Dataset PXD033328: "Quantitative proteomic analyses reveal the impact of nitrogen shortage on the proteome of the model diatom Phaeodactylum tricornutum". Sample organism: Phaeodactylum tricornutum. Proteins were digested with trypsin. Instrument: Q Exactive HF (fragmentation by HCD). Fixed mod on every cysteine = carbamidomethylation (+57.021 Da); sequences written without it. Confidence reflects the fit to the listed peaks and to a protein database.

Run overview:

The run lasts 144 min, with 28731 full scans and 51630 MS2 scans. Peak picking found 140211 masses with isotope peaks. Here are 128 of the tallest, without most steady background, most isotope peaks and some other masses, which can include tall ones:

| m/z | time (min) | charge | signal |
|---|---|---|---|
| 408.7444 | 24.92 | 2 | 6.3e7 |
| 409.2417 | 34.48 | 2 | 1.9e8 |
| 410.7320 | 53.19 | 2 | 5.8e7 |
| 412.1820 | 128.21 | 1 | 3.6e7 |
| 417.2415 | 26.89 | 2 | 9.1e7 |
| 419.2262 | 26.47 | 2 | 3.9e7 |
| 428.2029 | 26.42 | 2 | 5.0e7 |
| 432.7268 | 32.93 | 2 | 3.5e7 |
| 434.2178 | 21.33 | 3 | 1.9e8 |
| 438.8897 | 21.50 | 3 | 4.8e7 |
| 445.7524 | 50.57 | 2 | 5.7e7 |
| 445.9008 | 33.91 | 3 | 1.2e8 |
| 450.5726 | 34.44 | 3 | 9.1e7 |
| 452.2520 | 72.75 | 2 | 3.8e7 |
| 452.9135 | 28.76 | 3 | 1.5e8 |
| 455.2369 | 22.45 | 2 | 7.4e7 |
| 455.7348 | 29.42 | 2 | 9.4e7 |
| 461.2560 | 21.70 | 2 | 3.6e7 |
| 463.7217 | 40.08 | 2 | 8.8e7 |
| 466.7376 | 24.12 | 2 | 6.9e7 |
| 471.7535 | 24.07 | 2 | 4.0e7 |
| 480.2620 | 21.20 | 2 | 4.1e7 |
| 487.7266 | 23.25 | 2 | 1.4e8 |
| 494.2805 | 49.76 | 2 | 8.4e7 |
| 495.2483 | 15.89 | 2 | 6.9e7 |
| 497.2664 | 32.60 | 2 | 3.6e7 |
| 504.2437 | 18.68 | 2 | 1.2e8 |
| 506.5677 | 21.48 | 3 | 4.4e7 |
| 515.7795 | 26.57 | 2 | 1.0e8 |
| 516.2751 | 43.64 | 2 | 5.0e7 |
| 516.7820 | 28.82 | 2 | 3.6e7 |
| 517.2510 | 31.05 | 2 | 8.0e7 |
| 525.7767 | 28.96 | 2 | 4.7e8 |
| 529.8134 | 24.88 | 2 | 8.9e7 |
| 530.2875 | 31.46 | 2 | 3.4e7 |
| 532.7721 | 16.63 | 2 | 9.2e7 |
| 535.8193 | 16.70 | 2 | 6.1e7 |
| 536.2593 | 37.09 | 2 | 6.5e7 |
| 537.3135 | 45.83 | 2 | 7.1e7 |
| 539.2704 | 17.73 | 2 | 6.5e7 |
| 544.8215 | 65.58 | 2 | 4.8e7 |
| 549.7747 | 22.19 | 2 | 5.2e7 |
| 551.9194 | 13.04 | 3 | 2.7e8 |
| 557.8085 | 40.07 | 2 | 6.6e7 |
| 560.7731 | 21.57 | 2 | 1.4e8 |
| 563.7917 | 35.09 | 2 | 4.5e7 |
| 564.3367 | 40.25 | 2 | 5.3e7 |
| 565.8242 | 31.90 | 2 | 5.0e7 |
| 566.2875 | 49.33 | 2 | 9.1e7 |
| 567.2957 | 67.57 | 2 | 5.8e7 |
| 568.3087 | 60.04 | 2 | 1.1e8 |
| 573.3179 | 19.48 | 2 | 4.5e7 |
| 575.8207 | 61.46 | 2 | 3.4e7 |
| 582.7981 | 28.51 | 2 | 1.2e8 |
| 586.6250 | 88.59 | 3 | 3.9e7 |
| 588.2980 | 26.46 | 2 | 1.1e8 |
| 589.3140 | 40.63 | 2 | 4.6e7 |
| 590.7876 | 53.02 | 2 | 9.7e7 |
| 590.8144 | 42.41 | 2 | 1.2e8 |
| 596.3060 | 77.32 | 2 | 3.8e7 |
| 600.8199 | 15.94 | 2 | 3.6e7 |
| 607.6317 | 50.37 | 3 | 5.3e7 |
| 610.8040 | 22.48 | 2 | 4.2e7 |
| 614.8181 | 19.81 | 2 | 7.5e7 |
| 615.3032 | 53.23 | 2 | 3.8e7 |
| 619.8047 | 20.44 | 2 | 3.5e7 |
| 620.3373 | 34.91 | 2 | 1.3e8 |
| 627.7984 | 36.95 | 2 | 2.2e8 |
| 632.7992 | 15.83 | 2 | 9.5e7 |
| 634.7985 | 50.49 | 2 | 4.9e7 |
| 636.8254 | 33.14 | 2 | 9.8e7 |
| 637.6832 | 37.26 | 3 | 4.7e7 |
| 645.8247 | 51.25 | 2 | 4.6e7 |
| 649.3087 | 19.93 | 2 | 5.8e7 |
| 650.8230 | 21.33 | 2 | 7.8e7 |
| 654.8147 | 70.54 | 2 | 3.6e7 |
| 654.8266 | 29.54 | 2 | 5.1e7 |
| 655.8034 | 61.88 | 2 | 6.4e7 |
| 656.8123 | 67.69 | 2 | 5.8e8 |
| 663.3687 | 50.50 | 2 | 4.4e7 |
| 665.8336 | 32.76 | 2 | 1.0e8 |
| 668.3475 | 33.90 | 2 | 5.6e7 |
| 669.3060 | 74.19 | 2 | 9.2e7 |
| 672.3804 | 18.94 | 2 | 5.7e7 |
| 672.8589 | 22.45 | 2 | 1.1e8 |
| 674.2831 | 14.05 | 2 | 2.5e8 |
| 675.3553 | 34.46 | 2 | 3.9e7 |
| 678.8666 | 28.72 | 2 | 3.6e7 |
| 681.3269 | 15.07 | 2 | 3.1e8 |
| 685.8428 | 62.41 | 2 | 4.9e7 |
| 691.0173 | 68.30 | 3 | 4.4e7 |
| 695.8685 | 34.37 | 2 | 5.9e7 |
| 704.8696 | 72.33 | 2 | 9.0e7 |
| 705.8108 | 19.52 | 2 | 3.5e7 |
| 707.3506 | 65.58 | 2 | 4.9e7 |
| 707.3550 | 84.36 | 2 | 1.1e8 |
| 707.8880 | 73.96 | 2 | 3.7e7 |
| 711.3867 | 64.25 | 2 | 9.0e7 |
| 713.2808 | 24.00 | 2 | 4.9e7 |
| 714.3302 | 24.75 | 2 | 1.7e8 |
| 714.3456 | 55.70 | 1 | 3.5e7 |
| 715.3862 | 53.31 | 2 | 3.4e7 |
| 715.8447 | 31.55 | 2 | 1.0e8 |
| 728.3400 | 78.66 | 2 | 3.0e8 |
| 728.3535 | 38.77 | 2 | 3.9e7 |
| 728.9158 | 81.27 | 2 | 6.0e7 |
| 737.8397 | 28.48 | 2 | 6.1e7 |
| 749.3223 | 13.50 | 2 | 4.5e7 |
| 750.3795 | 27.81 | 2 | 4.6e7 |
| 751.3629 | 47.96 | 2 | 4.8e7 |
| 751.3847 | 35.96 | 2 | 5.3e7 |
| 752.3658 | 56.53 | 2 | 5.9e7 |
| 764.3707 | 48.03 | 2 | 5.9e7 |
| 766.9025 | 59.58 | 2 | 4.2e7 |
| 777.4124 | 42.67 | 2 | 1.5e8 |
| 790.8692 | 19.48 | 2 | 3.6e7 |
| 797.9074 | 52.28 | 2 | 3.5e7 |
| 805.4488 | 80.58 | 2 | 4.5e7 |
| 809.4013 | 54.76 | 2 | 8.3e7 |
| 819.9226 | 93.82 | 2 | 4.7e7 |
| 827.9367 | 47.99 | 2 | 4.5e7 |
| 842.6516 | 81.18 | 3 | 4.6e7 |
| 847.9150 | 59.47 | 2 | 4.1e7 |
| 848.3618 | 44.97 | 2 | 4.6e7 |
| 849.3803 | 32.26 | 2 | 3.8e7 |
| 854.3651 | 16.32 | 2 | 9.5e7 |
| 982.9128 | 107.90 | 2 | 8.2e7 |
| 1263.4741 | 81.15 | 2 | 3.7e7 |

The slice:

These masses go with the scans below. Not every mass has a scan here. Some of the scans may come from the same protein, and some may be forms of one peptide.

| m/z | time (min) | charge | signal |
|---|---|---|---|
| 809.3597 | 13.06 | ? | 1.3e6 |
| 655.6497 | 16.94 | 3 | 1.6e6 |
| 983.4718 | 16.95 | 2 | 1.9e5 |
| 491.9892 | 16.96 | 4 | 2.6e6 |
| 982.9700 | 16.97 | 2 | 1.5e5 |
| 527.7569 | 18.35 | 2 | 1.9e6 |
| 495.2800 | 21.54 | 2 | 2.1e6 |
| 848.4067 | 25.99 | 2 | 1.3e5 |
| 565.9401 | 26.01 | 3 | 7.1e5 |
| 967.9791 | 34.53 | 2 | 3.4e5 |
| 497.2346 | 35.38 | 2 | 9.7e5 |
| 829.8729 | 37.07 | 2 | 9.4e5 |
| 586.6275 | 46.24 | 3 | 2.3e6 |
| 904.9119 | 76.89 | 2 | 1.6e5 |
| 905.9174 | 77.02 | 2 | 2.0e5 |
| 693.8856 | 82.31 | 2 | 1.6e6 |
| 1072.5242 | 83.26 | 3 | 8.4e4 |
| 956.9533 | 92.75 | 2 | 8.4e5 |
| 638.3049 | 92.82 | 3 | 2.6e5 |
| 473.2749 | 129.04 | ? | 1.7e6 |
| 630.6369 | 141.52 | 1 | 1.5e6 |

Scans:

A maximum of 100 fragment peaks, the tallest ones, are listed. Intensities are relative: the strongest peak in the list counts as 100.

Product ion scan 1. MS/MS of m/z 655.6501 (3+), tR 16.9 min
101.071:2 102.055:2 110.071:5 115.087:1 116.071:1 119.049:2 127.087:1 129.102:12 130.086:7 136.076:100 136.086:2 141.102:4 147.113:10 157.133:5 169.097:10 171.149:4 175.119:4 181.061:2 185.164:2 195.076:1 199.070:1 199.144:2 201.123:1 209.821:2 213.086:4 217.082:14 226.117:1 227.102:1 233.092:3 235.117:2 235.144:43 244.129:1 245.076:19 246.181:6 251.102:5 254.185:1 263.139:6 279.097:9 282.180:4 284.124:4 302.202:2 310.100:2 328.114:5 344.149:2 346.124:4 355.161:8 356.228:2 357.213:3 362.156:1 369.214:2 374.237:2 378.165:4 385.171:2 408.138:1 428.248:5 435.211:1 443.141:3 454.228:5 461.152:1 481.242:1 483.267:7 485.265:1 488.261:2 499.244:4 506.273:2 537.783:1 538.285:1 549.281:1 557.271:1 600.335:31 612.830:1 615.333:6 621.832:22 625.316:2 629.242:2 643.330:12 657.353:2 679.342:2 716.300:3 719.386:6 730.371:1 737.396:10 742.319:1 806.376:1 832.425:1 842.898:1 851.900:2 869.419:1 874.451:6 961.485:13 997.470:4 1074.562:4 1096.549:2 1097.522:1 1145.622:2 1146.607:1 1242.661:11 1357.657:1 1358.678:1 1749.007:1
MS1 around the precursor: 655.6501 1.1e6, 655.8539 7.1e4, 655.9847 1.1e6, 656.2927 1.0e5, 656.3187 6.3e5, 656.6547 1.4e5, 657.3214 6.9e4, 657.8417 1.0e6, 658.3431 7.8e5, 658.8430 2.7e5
Peptide call: VYDETDPAISHHPEQVK (99%)
Peak labels: 101.071 = Q immonium, 102.055 = E immonium, 110.071 = H immonium, 129.102 = y1-H2O, 130.086 = y1-NH3, 136.076 = Y immonium, 141.102 = int. PA-CO, 147.113 = y1, 169.097 = int. PA, 199.070 = int. TD-H2O, 201.123 = int. IS, 213.086 = int. DP, 217.082 = int. TD, 227.102 = int. PE, 235.117 = int. HP, 235.144 = a2, 245.076 = int. DE, 246.181 = y2, 251.102 = int. YD-CO, 263.139 = b2, 279.097 = int. YD, 282.180 = int. PAI, 284.124 = int. DPA, 328.114 = int. DET-H2O, 344.149 = int. SHH-H2O, 346.124 = int. DET, 355.161 = int. PEQ, 356.228 = y3-H2O, 357.213 = y3-NH3, 362.156 = int. SHH, 369.214 = int. PAIS, 374.237 = y3, 378.165 = b3, 385.171 = int. TDPA, 408.138 = int. YDE, 454.228 = int. PEQV, 461.152 = int. DETD, 481.242 = y8++, 485.265 = y4-H2O, 506.273 = int. PAISH, 537.783 = y9++, 538.285 = y9++ isotope, 600.335 = y5, 612.830 = y11-H2O++, 621.832 = y11++, 643.330 = int. PAISHH, 679.342 = y12++, 719.386 = y6-H2O, 737.396 = y6, 842.898 = y15-H2O++, 851.900 = y15++, 874.451 = y7, 961.485 = y8, 1074.562 = y9, 1145.622 = y10, 1242.661 = y11

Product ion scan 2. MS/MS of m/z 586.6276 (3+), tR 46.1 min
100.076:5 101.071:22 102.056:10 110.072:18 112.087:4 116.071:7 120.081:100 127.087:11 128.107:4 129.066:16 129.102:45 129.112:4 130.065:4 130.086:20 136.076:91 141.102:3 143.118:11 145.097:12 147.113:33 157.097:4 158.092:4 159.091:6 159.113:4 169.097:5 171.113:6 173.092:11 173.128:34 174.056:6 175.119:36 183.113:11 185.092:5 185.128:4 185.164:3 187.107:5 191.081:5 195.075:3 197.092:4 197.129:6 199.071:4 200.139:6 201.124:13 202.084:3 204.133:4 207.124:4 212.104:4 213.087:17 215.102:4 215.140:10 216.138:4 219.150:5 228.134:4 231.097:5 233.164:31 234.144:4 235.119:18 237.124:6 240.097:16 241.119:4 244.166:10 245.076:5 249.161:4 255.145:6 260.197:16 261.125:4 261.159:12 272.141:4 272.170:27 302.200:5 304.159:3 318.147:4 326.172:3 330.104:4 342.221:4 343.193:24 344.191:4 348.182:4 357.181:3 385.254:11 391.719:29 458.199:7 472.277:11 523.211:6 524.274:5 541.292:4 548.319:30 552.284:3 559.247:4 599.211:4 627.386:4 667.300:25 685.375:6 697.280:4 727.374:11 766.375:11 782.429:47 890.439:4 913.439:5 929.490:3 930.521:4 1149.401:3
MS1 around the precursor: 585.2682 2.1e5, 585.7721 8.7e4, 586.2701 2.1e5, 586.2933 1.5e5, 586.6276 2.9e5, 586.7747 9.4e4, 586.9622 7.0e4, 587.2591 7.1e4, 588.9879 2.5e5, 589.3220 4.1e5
Peptide call: FLQQVDEDPHYIPR selected as M+1 (98%)
Peak labels: 101.071 = Q immonium, 102.056 = E immonium, 110.072 = H immonium, 112.087 = R-NH3 immonium, 120.081 = F immonium, 129.112 = R immonium, 136.076 = Y immonium, 158.092 = y1-NH3, 175.119 = y1, 185.092 = int. DP-CO, 187.107 = int. VD-CO, 200.139 = int. QV-CO, 207.124 = int. PH-CO, 213.087 = int. DP, 215.102 = int. VD, 228.134 = int. QV, 233.164 = a2, 235.119 = int. PH, 245.076 = int. DE, 255.145 = y2-NH3, 261.159 = b2, 272.170 = y2, 343.193 = y5++, 385.254 = y3, 391.719 = y6++, 548.319 = y4, 685.375 = y5, 782.429 = y6

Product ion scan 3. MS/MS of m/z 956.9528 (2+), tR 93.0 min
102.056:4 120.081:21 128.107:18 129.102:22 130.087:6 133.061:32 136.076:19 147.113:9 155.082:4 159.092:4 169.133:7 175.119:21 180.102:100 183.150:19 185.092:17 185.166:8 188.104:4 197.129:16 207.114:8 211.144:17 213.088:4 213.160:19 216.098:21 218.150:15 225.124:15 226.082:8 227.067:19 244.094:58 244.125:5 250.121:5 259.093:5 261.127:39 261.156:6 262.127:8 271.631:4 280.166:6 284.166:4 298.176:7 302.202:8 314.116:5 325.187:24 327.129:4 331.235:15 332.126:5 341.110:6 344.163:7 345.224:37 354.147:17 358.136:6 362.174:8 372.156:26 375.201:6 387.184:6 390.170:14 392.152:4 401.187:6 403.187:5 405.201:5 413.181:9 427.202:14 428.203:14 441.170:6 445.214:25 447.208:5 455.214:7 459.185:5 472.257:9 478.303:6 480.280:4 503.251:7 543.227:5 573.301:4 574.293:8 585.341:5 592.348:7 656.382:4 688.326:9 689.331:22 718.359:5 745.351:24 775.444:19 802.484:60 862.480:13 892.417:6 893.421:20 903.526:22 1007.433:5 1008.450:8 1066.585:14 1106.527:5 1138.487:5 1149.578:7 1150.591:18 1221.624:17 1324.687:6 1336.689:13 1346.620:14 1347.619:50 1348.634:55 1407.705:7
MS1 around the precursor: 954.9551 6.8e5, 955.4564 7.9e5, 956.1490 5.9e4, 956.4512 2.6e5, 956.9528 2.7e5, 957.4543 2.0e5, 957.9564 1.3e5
Peptide call: DQNTEEEYTPLNFLAK selected as M+1 (99%)
Peak labels: 102.056 = E immonium, 120.081 = F immonium, 129.102 = y1-H2O, 130.087 = y1-NH3, 136.076 = Y immonium, 147.113 = y1, 216.098 = a2, 218.150 = y2, 226.082 = b2-H2O, 227.067 = b2-NH3, 244.094 = b2, 325.187 = int. PLN, 331.235 = y3, 341.110 = b3-NH3, 344.163 = int. YTP-H2O, 358.136 = b3, 362.174 = int. YTP, 375.201 = int. LNF, 441.170 = b4-H2O, 459.185 = b4, 472.257 = int. PLNF, 478.303 = y4, 585.341 = int. PLNFL, 592.348 = y5, 656.382 = int. PLNFLA, 718.359 = y12-H2O++, 802.484 = y7, 903.526 = y8, 1066.585 = y9, 1324.687 = y11

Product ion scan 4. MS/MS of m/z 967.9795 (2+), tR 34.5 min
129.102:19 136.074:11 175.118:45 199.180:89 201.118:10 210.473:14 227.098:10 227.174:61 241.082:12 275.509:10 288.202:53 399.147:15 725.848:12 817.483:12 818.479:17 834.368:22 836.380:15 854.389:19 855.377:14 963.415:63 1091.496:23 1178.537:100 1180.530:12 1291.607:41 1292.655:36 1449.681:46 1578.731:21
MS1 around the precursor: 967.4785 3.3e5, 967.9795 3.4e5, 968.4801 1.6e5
Peptide call: LIEEGTLSKEECQEIR selected as M+1 (99%)
Peak labels: 175.118 = y1, 199.180 = a2, 227.174 = b2, 288.202 = y2, 834.368 = y6, 854.389 = y14++, 963.415 = y7, 1091.496 = y8, 1178.537 = y9, 1291.607 = y10, 1449.681 = y12, 1578.731 = y13

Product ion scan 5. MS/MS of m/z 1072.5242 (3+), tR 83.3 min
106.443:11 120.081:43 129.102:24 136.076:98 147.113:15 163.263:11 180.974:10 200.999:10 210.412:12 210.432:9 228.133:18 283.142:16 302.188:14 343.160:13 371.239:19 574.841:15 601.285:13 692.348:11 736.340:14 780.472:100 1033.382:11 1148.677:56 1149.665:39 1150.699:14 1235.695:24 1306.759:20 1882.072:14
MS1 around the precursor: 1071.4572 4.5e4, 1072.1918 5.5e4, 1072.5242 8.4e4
Peptide call: YFDNLEQSVAYNEADFASPTAVPSPKPVR selected as M+3 (50%)
Peak labels: 120.081 = F immonium, 136.076 = Y immonium, 228.133 = int. NL, 283.142 = a2, 343.160 = int. DNL, 371.239 = y3, 574.841 = y11++, 780.472 = y7, 1148.677 = y11, 1235.695 = y12, 1306.759 = y13

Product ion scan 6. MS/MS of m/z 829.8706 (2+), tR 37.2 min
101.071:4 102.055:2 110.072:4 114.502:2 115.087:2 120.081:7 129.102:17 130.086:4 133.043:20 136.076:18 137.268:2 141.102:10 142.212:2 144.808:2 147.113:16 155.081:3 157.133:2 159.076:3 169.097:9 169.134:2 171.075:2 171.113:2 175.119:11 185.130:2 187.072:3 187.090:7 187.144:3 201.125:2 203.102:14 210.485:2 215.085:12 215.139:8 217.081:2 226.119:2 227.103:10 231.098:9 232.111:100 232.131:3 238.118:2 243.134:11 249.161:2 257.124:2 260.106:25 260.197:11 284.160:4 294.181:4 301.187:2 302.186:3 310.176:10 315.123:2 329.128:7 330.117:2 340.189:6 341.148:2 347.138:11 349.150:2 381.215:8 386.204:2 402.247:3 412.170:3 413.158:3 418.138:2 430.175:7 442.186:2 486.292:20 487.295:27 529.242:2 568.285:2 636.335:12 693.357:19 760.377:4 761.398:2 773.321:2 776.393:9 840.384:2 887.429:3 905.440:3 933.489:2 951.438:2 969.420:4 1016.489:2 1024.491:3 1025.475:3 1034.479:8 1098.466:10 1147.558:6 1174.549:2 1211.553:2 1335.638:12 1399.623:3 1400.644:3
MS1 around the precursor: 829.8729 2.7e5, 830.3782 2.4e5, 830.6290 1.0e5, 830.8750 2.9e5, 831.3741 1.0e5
Peptide call: CVSTLEEM[+15.9949]GPGTSFK (99%)
Peak labels: 102.055 = E immonium, 120.081 = F immonium, 129.102 = y1-H2O, 130.086 = y1-NH3, 133.043 = a1, 147.113 = y1, 155.081 = int. GP, 159.076 = int. GT, 187.144 = int. TL-CO, 215.139 = int. TL, 232.111 = a2, 243.134 = int. LE, 260.106 = b2, 294.181 = y2, 329.128 = b3-H2O, 347.138 = b3, 381.215 = y3, 430.175 = b4-H2O, 636.335 = y6, 693.357 = y7, 776.393 = y8-CH4SO, 840.384 = y8, 905.440 = y9-CH4SO, 951.438 = y9-H2O, 969.420 = y9, 1034.479 = y10-CH4SO, 1098.466 = y10, 1147.558 = y11-CH4SO, 1211.553 = y11, 1335.638 = y13-CH4SO, 1399.623 = y13

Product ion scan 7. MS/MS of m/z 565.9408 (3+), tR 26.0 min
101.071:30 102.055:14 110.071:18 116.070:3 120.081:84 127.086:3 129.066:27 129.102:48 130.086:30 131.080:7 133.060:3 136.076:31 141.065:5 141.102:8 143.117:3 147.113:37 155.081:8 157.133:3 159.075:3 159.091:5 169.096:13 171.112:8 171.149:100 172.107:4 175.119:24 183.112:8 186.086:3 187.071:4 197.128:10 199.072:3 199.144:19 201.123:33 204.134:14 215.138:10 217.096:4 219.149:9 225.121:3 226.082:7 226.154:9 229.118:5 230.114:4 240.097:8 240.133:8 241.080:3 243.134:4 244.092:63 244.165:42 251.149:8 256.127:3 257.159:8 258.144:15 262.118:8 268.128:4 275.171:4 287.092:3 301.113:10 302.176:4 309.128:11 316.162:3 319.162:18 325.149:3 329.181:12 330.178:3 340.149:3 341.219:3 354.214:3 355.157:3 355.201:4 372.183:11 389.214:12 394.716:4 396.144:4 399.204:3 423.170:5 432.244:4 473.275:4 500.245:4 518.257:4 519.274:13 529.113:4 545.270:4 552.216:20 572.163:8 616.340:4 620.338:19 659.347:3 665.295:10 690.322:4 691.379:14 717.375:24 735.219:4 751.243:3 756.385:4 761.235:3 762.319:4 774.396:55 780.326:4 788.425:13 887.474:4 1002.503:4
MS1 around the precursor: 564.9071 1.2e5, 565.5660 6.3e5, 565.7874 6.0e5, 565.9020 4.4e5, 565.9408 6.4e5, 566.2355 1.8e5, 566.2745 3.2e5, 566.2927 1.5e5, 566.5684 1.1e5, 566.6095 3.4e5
Peptide call: NGHNELDQPAFTQPK (99%)
Peak labels: 101.071 = Q immonium, 102.055 = E immonium, 110.071 = H immonium, 120.081 = F immonium, 129.102 = y1-H2O, 130.086 = y1-NH3, 147.113 = y1, 226.154 = y2-H2O, 244.165 = y2, 309.128 = b3, 316.162 = int. PAF, 354.214 = y3-H2O, 355.201 = y3-NH3, 394.716 = y7++, 423.170 = b4, 473.275 = y4, 545.270 = int. PAFTQ, 552.216 = b5, 620.338 = y5, 665.295 = b6, 691.379 = y6, 762.319 = b7-H2O, 780.326 = b7, 788.425 = y7
Probably co-isolated: GADIGPTSIDGK, 2+, precursor 565.79. Ions: 129.066 = b2, 204.134 = y2, 244.092 = b3, 319.162 = y3, 432.244 = y4, 519.274 = y5, 717.375 = y7, 774.396 = y8, 1002.503 = y10

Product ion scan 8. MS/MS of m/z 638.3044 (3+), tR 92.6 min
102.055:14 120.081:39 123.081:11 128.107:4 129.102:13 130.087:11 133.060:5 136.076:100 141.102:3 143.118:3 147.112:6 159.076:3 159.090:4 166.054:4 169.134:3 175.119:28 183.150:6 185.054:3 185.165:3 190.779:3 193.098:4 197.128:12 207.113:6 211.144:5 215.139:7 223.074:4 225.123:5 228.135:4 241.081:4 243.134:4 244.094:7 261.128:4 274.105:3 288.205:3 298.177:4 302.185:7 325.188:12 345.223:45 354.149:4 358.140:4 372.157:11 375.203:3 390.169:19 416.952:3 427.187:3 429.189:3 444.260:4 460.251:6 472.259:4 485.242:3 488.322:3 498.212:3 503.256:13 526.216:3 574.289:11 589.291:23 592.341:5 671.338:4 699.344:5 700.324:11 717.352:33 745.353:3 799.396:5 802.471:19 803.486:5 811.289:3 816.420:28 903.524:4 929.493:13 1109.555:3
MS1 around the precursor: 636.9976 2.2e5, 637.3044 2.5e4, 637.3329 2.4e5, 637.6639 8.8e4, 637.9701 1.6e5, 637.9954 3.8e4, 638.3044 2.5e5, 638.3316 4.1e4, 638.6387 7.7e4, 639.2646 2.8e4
Peptide call: DQNTEEEYTPLNFLAK selected as M+1 (65%)
Peak labels: 102.055 = E immonium, 120.081 = F immonium, 129.102 = y1-H2O, 130.087 = y1-NH3, 136.076 = Y immonium, 147.112 = y1, 244.094 = b2, 325.188 = int. PLN, 358.140 = b3, 375.203 = int. LNF, 592.341 = y5, 802.471 = y7, 903.524 = y8

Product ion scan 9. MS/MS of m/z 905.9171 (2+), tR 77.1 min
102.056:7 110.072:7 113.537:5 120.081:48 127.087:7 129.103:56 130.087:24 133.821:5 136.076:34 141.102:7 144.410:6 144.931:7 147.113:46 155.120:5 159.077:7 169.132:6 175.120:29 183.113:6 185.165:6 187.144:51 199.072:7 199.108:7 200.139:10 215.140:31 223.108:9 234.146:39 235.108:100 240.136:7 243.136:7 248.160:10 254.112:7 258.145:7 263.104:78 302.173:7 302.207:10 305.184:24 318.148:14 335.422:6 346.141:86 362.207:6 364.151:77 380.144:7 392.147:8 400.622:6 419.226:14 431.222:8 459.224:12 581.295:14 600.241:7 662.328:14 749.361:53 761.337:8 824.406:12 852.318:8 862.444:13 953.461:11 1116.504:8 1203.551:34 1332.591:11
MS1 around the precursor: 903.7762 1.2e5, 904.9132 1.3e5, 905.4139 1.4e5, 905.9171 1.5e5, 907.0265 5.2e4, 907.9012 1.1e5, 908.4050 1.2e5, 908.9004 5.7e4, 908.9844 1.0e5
Peptide call: DFTLESYEKDFEASK selected as M+2 (99%)
Peak labels: 102.056 = E immonium, 120.081 = F immonium, 129.103 = y1-H2O, 130.087 = y1-NH3, 136.076 = Y immonium, 147.113 = y1, 159.077 = int. AS, 187.144 = int. TL-CO, 215.140 = int. TL, 234.146 = y2, 235.108 = a2, 240.136 = int. EK-H2O, 243.136 = int. LE, 258.145 = int. EK, 263.104 = b2, 305.184 = y3, 346.141 = b3-H2O, 362.207 = int. FTL, 364.151 = b3, 380.144 = int. ESY, 392.147 = int. DFE, 459.224 = b4-H2O, 581.295 = y5, 824.406 = y7, 953.461 = y8, 1203.551 = y10, 1332.591 = y11

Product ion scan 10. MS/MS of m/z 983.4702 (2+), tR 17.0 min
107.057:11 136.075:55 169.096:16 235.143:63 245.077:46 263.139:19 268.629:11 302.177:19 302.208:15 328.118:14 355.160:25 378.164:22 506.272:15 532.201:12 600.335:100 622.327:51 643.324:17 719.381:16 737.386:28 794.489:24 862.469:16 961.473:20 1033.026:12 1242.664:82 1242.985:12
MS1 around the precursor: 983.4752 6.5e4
Peptide call: VYDETDPAISHHPEQVK selected as M+1 (90%)
Peak labels: 136.075 = Y immonium, 169.096 = int. PA, 235.143 = a2, 245.077 = int. DE, 263.139 = b2, 355.160 = int. PEQ, 378.164 = b3, 506.272 = int. PAISH, 600.335 = y5, 719.381 = y6-H2O, 737.386 = y6, 961.473 = y8, 1242.664 = y11

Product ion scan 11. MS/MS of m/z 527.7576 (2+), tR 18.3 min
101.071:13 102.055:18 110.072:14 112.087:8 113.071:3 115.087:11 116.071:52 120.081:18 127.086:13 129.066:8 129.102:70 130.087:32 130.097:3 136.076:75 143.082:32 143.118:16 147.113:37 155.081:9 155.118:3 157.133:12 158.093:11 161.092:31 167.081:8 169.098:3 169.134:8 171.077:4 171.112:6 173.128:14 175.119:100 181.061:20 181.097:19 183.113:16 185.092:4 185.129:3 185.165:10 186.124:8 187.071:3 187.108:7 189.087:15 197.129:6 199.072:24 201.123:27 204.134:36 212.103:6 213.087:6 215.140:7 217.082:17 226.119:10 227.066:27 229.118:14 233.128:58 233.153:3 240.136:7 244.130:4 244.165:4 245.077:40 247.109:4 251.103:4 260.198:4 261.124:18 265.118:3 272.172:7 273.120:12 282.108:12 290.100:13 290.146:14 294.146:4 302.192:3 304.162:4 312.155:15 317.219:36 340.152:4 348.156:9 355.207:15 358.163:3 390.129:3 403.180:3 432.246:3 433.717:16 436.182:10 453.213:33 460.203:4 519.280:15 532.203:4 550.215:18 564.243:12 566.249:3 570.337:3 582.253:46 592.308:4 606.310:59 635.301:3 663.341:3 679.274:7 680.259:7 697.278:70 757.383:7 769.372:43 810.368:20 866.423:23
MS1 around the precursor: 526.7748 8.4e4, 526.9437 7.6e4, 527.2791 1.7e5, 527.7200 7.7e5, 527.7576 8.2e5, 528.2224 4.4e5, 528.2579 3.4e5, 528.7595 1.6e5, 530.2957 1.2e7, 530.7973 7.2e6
Peptide call: STPYSSDLGK (99%)
Peak labels: 129.102 = y1-H2O, 130.087 = y1-NH3, 136.076 = Y immonium, 147.113 = y1, 161.092 = a2, 171.077 = b2-H2O, 186.124 = y2-H2O, 187.108 = y2-NH3, 189.087 = b2, 204.134 = y2, 290.100 = int. SSD, 317.219 = y3, 348.156 = int. PYS, 403.180 = int. SSDL, 432.246 = y4, 433.717 = y8++, 519.280 = y5, 550.215 = int. PYSSD, 606.310 = y6, 769.372 = y7, 866.423 = y8
Probably co-isolated: EDIDEYDR, 2+, precursor 527.72. Ions: 175.119 = y1, 245.077 = b2, 290.146 = y2, 358.163 = b3, 453.213 = y3, 582.253 = y4, 697.278 = y5, 810.368 = y6

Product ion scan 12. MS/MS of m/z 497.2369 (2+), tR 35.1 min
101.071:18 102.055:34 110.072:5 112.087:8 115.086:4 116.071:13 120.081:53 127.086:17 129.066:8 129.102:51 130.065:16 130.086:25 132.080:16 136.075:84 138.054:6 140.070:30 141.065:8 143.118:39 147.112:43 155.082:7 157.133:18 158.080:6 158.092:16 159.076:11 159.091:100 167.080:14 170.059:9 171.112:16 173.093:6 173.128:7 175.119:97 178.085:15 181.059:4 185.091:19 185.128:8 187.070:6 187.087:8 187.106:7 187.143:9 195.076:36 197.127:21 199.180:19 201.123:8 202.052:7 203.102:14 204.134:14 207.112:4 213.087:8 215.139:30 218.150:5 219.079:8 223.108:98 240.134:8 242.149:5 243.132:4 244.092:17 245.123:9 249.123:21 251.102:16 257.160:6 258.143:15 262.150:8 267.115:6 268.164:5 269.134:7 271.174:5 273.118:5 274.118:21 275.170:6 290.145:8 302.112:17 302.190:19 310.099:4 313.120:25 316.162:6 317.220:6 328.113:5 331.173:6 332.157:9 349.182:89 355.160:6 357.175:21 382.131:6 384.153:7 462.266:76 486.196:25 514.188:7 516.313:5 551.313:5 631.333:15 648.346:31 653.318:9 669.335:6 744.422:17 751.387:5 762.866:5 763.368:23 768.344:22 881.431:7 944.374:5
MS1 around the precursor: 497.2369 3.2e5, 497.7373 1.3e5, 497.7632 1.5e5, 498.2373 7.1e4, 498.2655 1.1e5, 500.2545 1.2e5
Peptide call: ETDWLSSR (98%)
Peak labels: 102.055 = a1, 112.087 = R-NH3 immonium, 158.092 = y1-NH3, 159.091 = W immonium, 175.119 = y1, 203.102 = a2, 213.087 = b2-H2O, 245.123 = y2-NH3, 262.150 = y2, 316.162 = y5-NH3++, 328.113 = b3-H2O, 331.173 = y3-H2O, 332.157 = y3-NH3, 349.182 = y3, 462.266 = y4, 514.188 = b4-H2O, 648.346 = y5, 763.368 = y6

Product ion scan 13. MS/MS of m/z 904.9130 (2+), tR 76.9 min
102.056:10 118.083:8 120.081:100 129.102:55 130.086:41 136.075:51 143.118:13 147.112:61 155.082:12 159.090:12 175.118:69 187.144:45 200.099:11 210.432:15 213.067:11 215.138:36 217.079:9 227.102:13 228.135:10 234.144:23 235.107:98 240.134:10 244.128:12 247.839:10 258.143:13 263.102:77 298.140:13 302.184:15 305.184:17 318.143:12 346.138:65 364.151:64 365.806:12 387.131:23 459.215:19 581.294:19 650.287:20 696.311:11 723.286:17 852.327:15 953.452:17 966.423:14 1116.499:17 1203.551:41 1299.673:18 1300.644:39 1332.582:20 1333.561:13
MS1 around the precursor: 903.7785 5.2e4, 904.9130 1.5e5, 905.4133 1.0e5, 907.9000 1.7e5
Peptide call: DFTLESYEKDFEASK (99%)
Peak labels: 102.056 = E immonium, 120.081 = F immonium, 129.102 = y1-H2O, 130.086 = y1-NH3, 136.075 = Y immonium, 147.112 = y1, 187.144 = int. TL-CO, 215.138 = int. TL, 217.079 = int. ES, 234.144 = y2, 235.107 = a2, 240.134 = int. EK-H2O, 244.128 = int. KD, 258.143 = int. EK, 263.102 = b2, 305.184 = y3, 346.138 = b3-H2O, 364.151 = b3, 459.215 = b4-H2O, 581.294 = y5, 696.311 = y6, 953.452 = y8, 1116.499 = y9, 1203.551 = y10, 1332.582 = y11

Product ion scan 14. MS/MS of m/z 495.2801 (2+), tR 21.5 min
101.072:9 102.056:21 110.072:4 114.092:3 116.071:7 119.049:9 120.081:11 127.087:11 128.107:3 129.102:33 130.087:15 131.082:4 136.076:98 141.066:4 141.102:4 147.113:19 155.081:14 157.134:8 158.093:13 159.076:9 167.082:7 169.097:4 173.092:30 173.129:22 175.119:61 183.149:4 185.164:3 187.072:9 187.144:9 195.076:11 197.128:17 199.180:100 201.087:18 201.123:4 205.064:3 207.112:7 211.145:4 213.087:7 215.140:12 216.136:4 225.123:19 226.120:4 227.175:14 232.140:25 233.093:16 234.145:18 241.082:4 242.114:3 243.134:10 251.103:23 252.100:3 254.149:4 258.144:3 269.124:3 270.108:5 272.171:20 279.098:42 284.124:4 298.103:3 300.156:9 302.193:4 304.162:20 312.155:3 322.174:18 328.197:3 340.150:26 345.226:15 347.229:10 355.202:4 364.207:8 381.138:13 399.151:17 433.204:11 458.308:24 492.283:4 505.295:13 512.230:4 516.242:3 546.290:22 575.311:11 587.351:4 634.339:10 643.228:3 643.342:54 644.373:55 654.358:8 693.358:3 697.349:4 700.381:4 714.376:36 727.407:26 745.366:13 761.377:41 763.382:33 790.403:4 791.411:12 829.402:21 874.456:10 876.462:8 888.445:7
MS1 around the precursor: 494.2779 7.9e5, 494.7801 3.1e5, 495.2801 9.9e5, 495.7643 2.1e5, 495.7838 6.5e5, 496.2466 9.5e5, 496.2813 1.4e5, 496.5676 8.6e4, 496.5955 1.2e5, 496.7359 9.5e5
Peptide call: LIEEGTLSK (99%)
Peak labels: 102.056 = E immonium, 129.102 = y1-H2O, 130.087 = y1-NH3, 147.113 = y1, 199.180 = a2, 216.136 = y2-H2O, 227.175 = b2, 234.145 = y2, 347.229 = y3, 505.295 = y5, 634.339 = y6, 745.366 = y7-H2O, 763.382 = y7, 876.462 = y8
Probably co-isolated: AEM[+15.9949]GELLGR, 2+, precursor 496.25. Ions: 175.119 = y1, 201.087 = b2, 232.140 = y2, 345.226 = y3, 458.308 = y4, 587.351 = y5, 644.373 = y6, 791.411 = y7

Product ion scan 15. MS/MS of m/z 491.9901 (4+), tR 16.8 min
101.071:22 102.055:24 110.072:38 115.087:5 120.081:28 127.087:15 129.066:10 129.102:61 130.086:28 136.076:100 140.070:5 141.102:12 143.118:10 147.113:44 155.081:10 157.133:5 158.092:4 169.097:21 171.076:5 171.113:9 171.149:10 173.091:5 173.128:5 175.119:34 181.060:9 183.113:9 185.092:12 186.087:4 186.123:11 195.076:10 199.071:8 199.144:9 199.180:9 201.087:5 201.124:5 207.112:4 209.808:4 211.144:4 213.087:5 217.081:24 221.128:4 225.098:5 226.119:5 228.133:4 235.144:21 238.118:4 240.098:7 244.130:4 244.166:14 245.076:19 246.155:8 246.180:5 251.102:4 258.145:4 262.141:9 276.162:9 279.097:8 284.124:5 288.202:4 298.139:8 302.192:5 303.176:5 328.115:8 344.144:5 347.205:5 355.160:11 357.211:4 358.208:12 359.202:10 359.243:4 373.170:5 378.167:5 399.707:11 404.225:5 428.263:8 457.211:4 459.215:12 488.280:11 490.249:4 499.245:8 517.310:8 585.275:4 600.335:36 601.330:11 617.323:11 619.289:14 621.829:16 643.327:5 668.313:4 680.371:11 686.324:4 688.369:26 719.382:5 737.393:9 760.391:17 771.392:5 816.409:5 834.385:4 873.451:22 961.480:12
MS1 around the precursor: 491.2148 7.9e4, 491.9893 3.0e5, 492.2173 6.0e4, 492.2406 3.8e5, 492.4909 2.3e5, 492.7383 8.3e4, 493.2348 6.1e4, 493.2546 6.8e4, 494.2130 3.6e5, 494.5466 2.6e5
Same neutral mass as scan 1, at another charge and at about the same time. The peaks in common include scan 1's b3, y1, y2, y5, y6, y8 and y11++.
Peptide call: VYDETDPAISHHPEQVK (90%)
Peak labels: 101.071 = Q immonium, 102.055 = E immonium, 110.072 = H immonium, 129.102 = y1-H2O, 130.086 = y1-NH3, 136.076 = Y immonium, 147.113 = y1, 235.144 = a2, 246.180 = y2, 284.124 = int. DPA, 355.160 = int. PEQ, 357.211 = y3-NH3, 378.167 = b3, 600.335 = y5, 621.829 = y11++, 643.327 = int. PAISHH, 719.382 = y6-H2O, 737.393 = y6, 961.480 = y8

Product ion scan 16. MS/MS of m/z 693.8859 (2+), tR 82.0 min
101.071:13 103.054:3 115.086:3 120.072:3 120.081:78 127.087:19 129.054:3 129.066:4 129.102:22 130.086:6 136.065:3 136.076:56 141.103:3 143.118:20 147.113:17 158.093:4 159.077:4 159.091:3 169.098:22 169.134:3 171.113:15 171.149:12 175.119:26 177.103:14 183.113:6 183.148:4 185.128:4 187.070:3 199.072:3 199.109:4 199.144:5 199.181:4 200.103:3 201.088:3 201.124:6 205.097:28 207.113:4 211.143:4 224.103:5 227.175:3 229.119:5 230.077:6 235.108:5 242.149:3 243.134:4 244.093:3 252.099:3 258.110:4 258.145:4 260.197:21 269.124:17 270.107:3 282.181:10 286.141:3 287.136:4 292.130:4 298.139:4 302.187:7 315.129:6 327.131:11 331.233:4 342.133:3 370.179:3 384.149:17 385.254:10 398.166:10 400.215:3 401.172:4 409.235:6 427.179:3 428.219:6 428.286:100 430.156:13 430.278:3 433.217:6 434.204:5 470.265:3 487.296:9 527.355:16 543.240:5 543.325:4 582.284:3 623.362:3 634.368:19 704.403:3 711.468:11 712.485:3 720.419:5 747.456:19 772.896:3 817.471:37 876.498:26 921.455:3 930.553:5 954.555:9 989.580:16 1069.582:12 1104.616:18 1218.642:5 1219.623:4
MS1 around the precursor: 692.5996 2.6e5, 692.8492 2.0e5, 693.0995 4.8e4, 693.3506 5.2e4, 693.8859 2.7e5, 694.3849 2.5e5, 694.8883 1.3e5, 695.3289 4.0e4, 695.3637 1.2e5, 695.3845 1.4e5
Peptide call: FGLDGGEAIVPALK (99%)
Peak labels: 120.081 = F immonium, 129.102 = y1-H2O, 130.086 = y1-NH3, 147.113 = y1, 177.103 = a2, 205.097 = b2, 230.077 = int. DGG, 244.093 = int. GGE, 258.110 = int. GEA, 260.197 = y2, 282.181 = int. PAL, 286.141 = int. GLD, 315.129 = int. GGEA, 331.233 = y3, 428.286 = y4, 527.355 = y5, 711.468 = y7, 954.555 = y10, 1069.582 = y11

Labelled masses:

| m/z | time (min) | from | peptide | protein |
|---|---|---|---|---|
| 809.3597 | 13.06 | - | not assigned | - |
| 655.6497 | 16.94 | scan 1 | VYDETDPAISHHPEQVK | OGD1 |
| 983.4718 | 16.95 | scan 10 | VYDETDPAISHHPEQVK selected as M+1 | OGD1 |
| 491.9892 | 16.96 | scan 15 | VYDETDPAISHHPEQVK | OGD1 |
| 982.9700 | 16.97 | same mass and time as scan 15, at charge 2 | VYDETDPAISHHPEQVK | OGD1 |
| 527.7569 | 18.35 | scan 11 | STPYSSDLGK | OGD1 |
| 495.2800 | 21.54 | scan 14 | LIEEGTLSK | OGD1 |
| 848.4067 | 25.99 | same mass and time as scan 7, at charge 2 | NGHNELDQPAFTQPK | OGD1 |
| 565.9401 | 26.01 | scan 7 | NGHNELDQPAFTQPK | OGD1 |
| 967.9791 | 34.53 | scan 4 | LIEEGTLSKEECQEIR selected as M+1 | OGD1 |
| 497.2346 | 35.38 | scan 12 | ETDWLSSR | OGD1 |
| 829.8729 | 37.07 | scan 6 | CVSTLEEM[+15.9949]GPGTSFK | OGD1 |
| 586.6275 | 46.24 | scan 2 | FLQQVDEDPHYIPR selected as M+1 | OGD1 |
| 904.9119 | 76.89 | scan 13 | DFTLESYEKDFEASK | OGD1 |
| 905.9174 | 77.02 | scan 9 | DFTLESYEKDFEASK selected as M+2 | OGD1 |
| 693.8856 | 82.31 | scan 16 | FGLDGGEAIVPALK | OGD1 |
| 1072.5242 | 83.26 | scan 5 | YFDNLEQSVAYNEADFASPTAVPSPKPVR selected as M+3 (uncertain) | OGD1, if the peptide is right |
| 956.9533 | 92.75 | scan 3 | DQNTEEEYTPLNFLAK selected as M+1 | OGD1 |
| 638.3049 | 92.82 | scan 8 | DQNTEEEYTPLNFLAK selected as M+1 (uncertain) | OGD1, if the peptide is right |
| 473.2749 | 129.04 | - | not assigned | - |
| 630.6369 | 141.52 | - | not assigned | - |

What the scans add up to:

- Scans 1, 2, 3, 4, 6, 7, 9, 10, 11, 12, 13, 14, 15 and 16: 11 peptides of 2-oxoglutarate dehydrogenase, mitochondrial (OGD1, B7G4T8). These scans cover residues 303-316, 494-503, 548-562, 581-611, 617-624, 725-740, 845-858, 913-927 and 929-945 of its 1073 residues. Scans 5 and 8 may belong here too.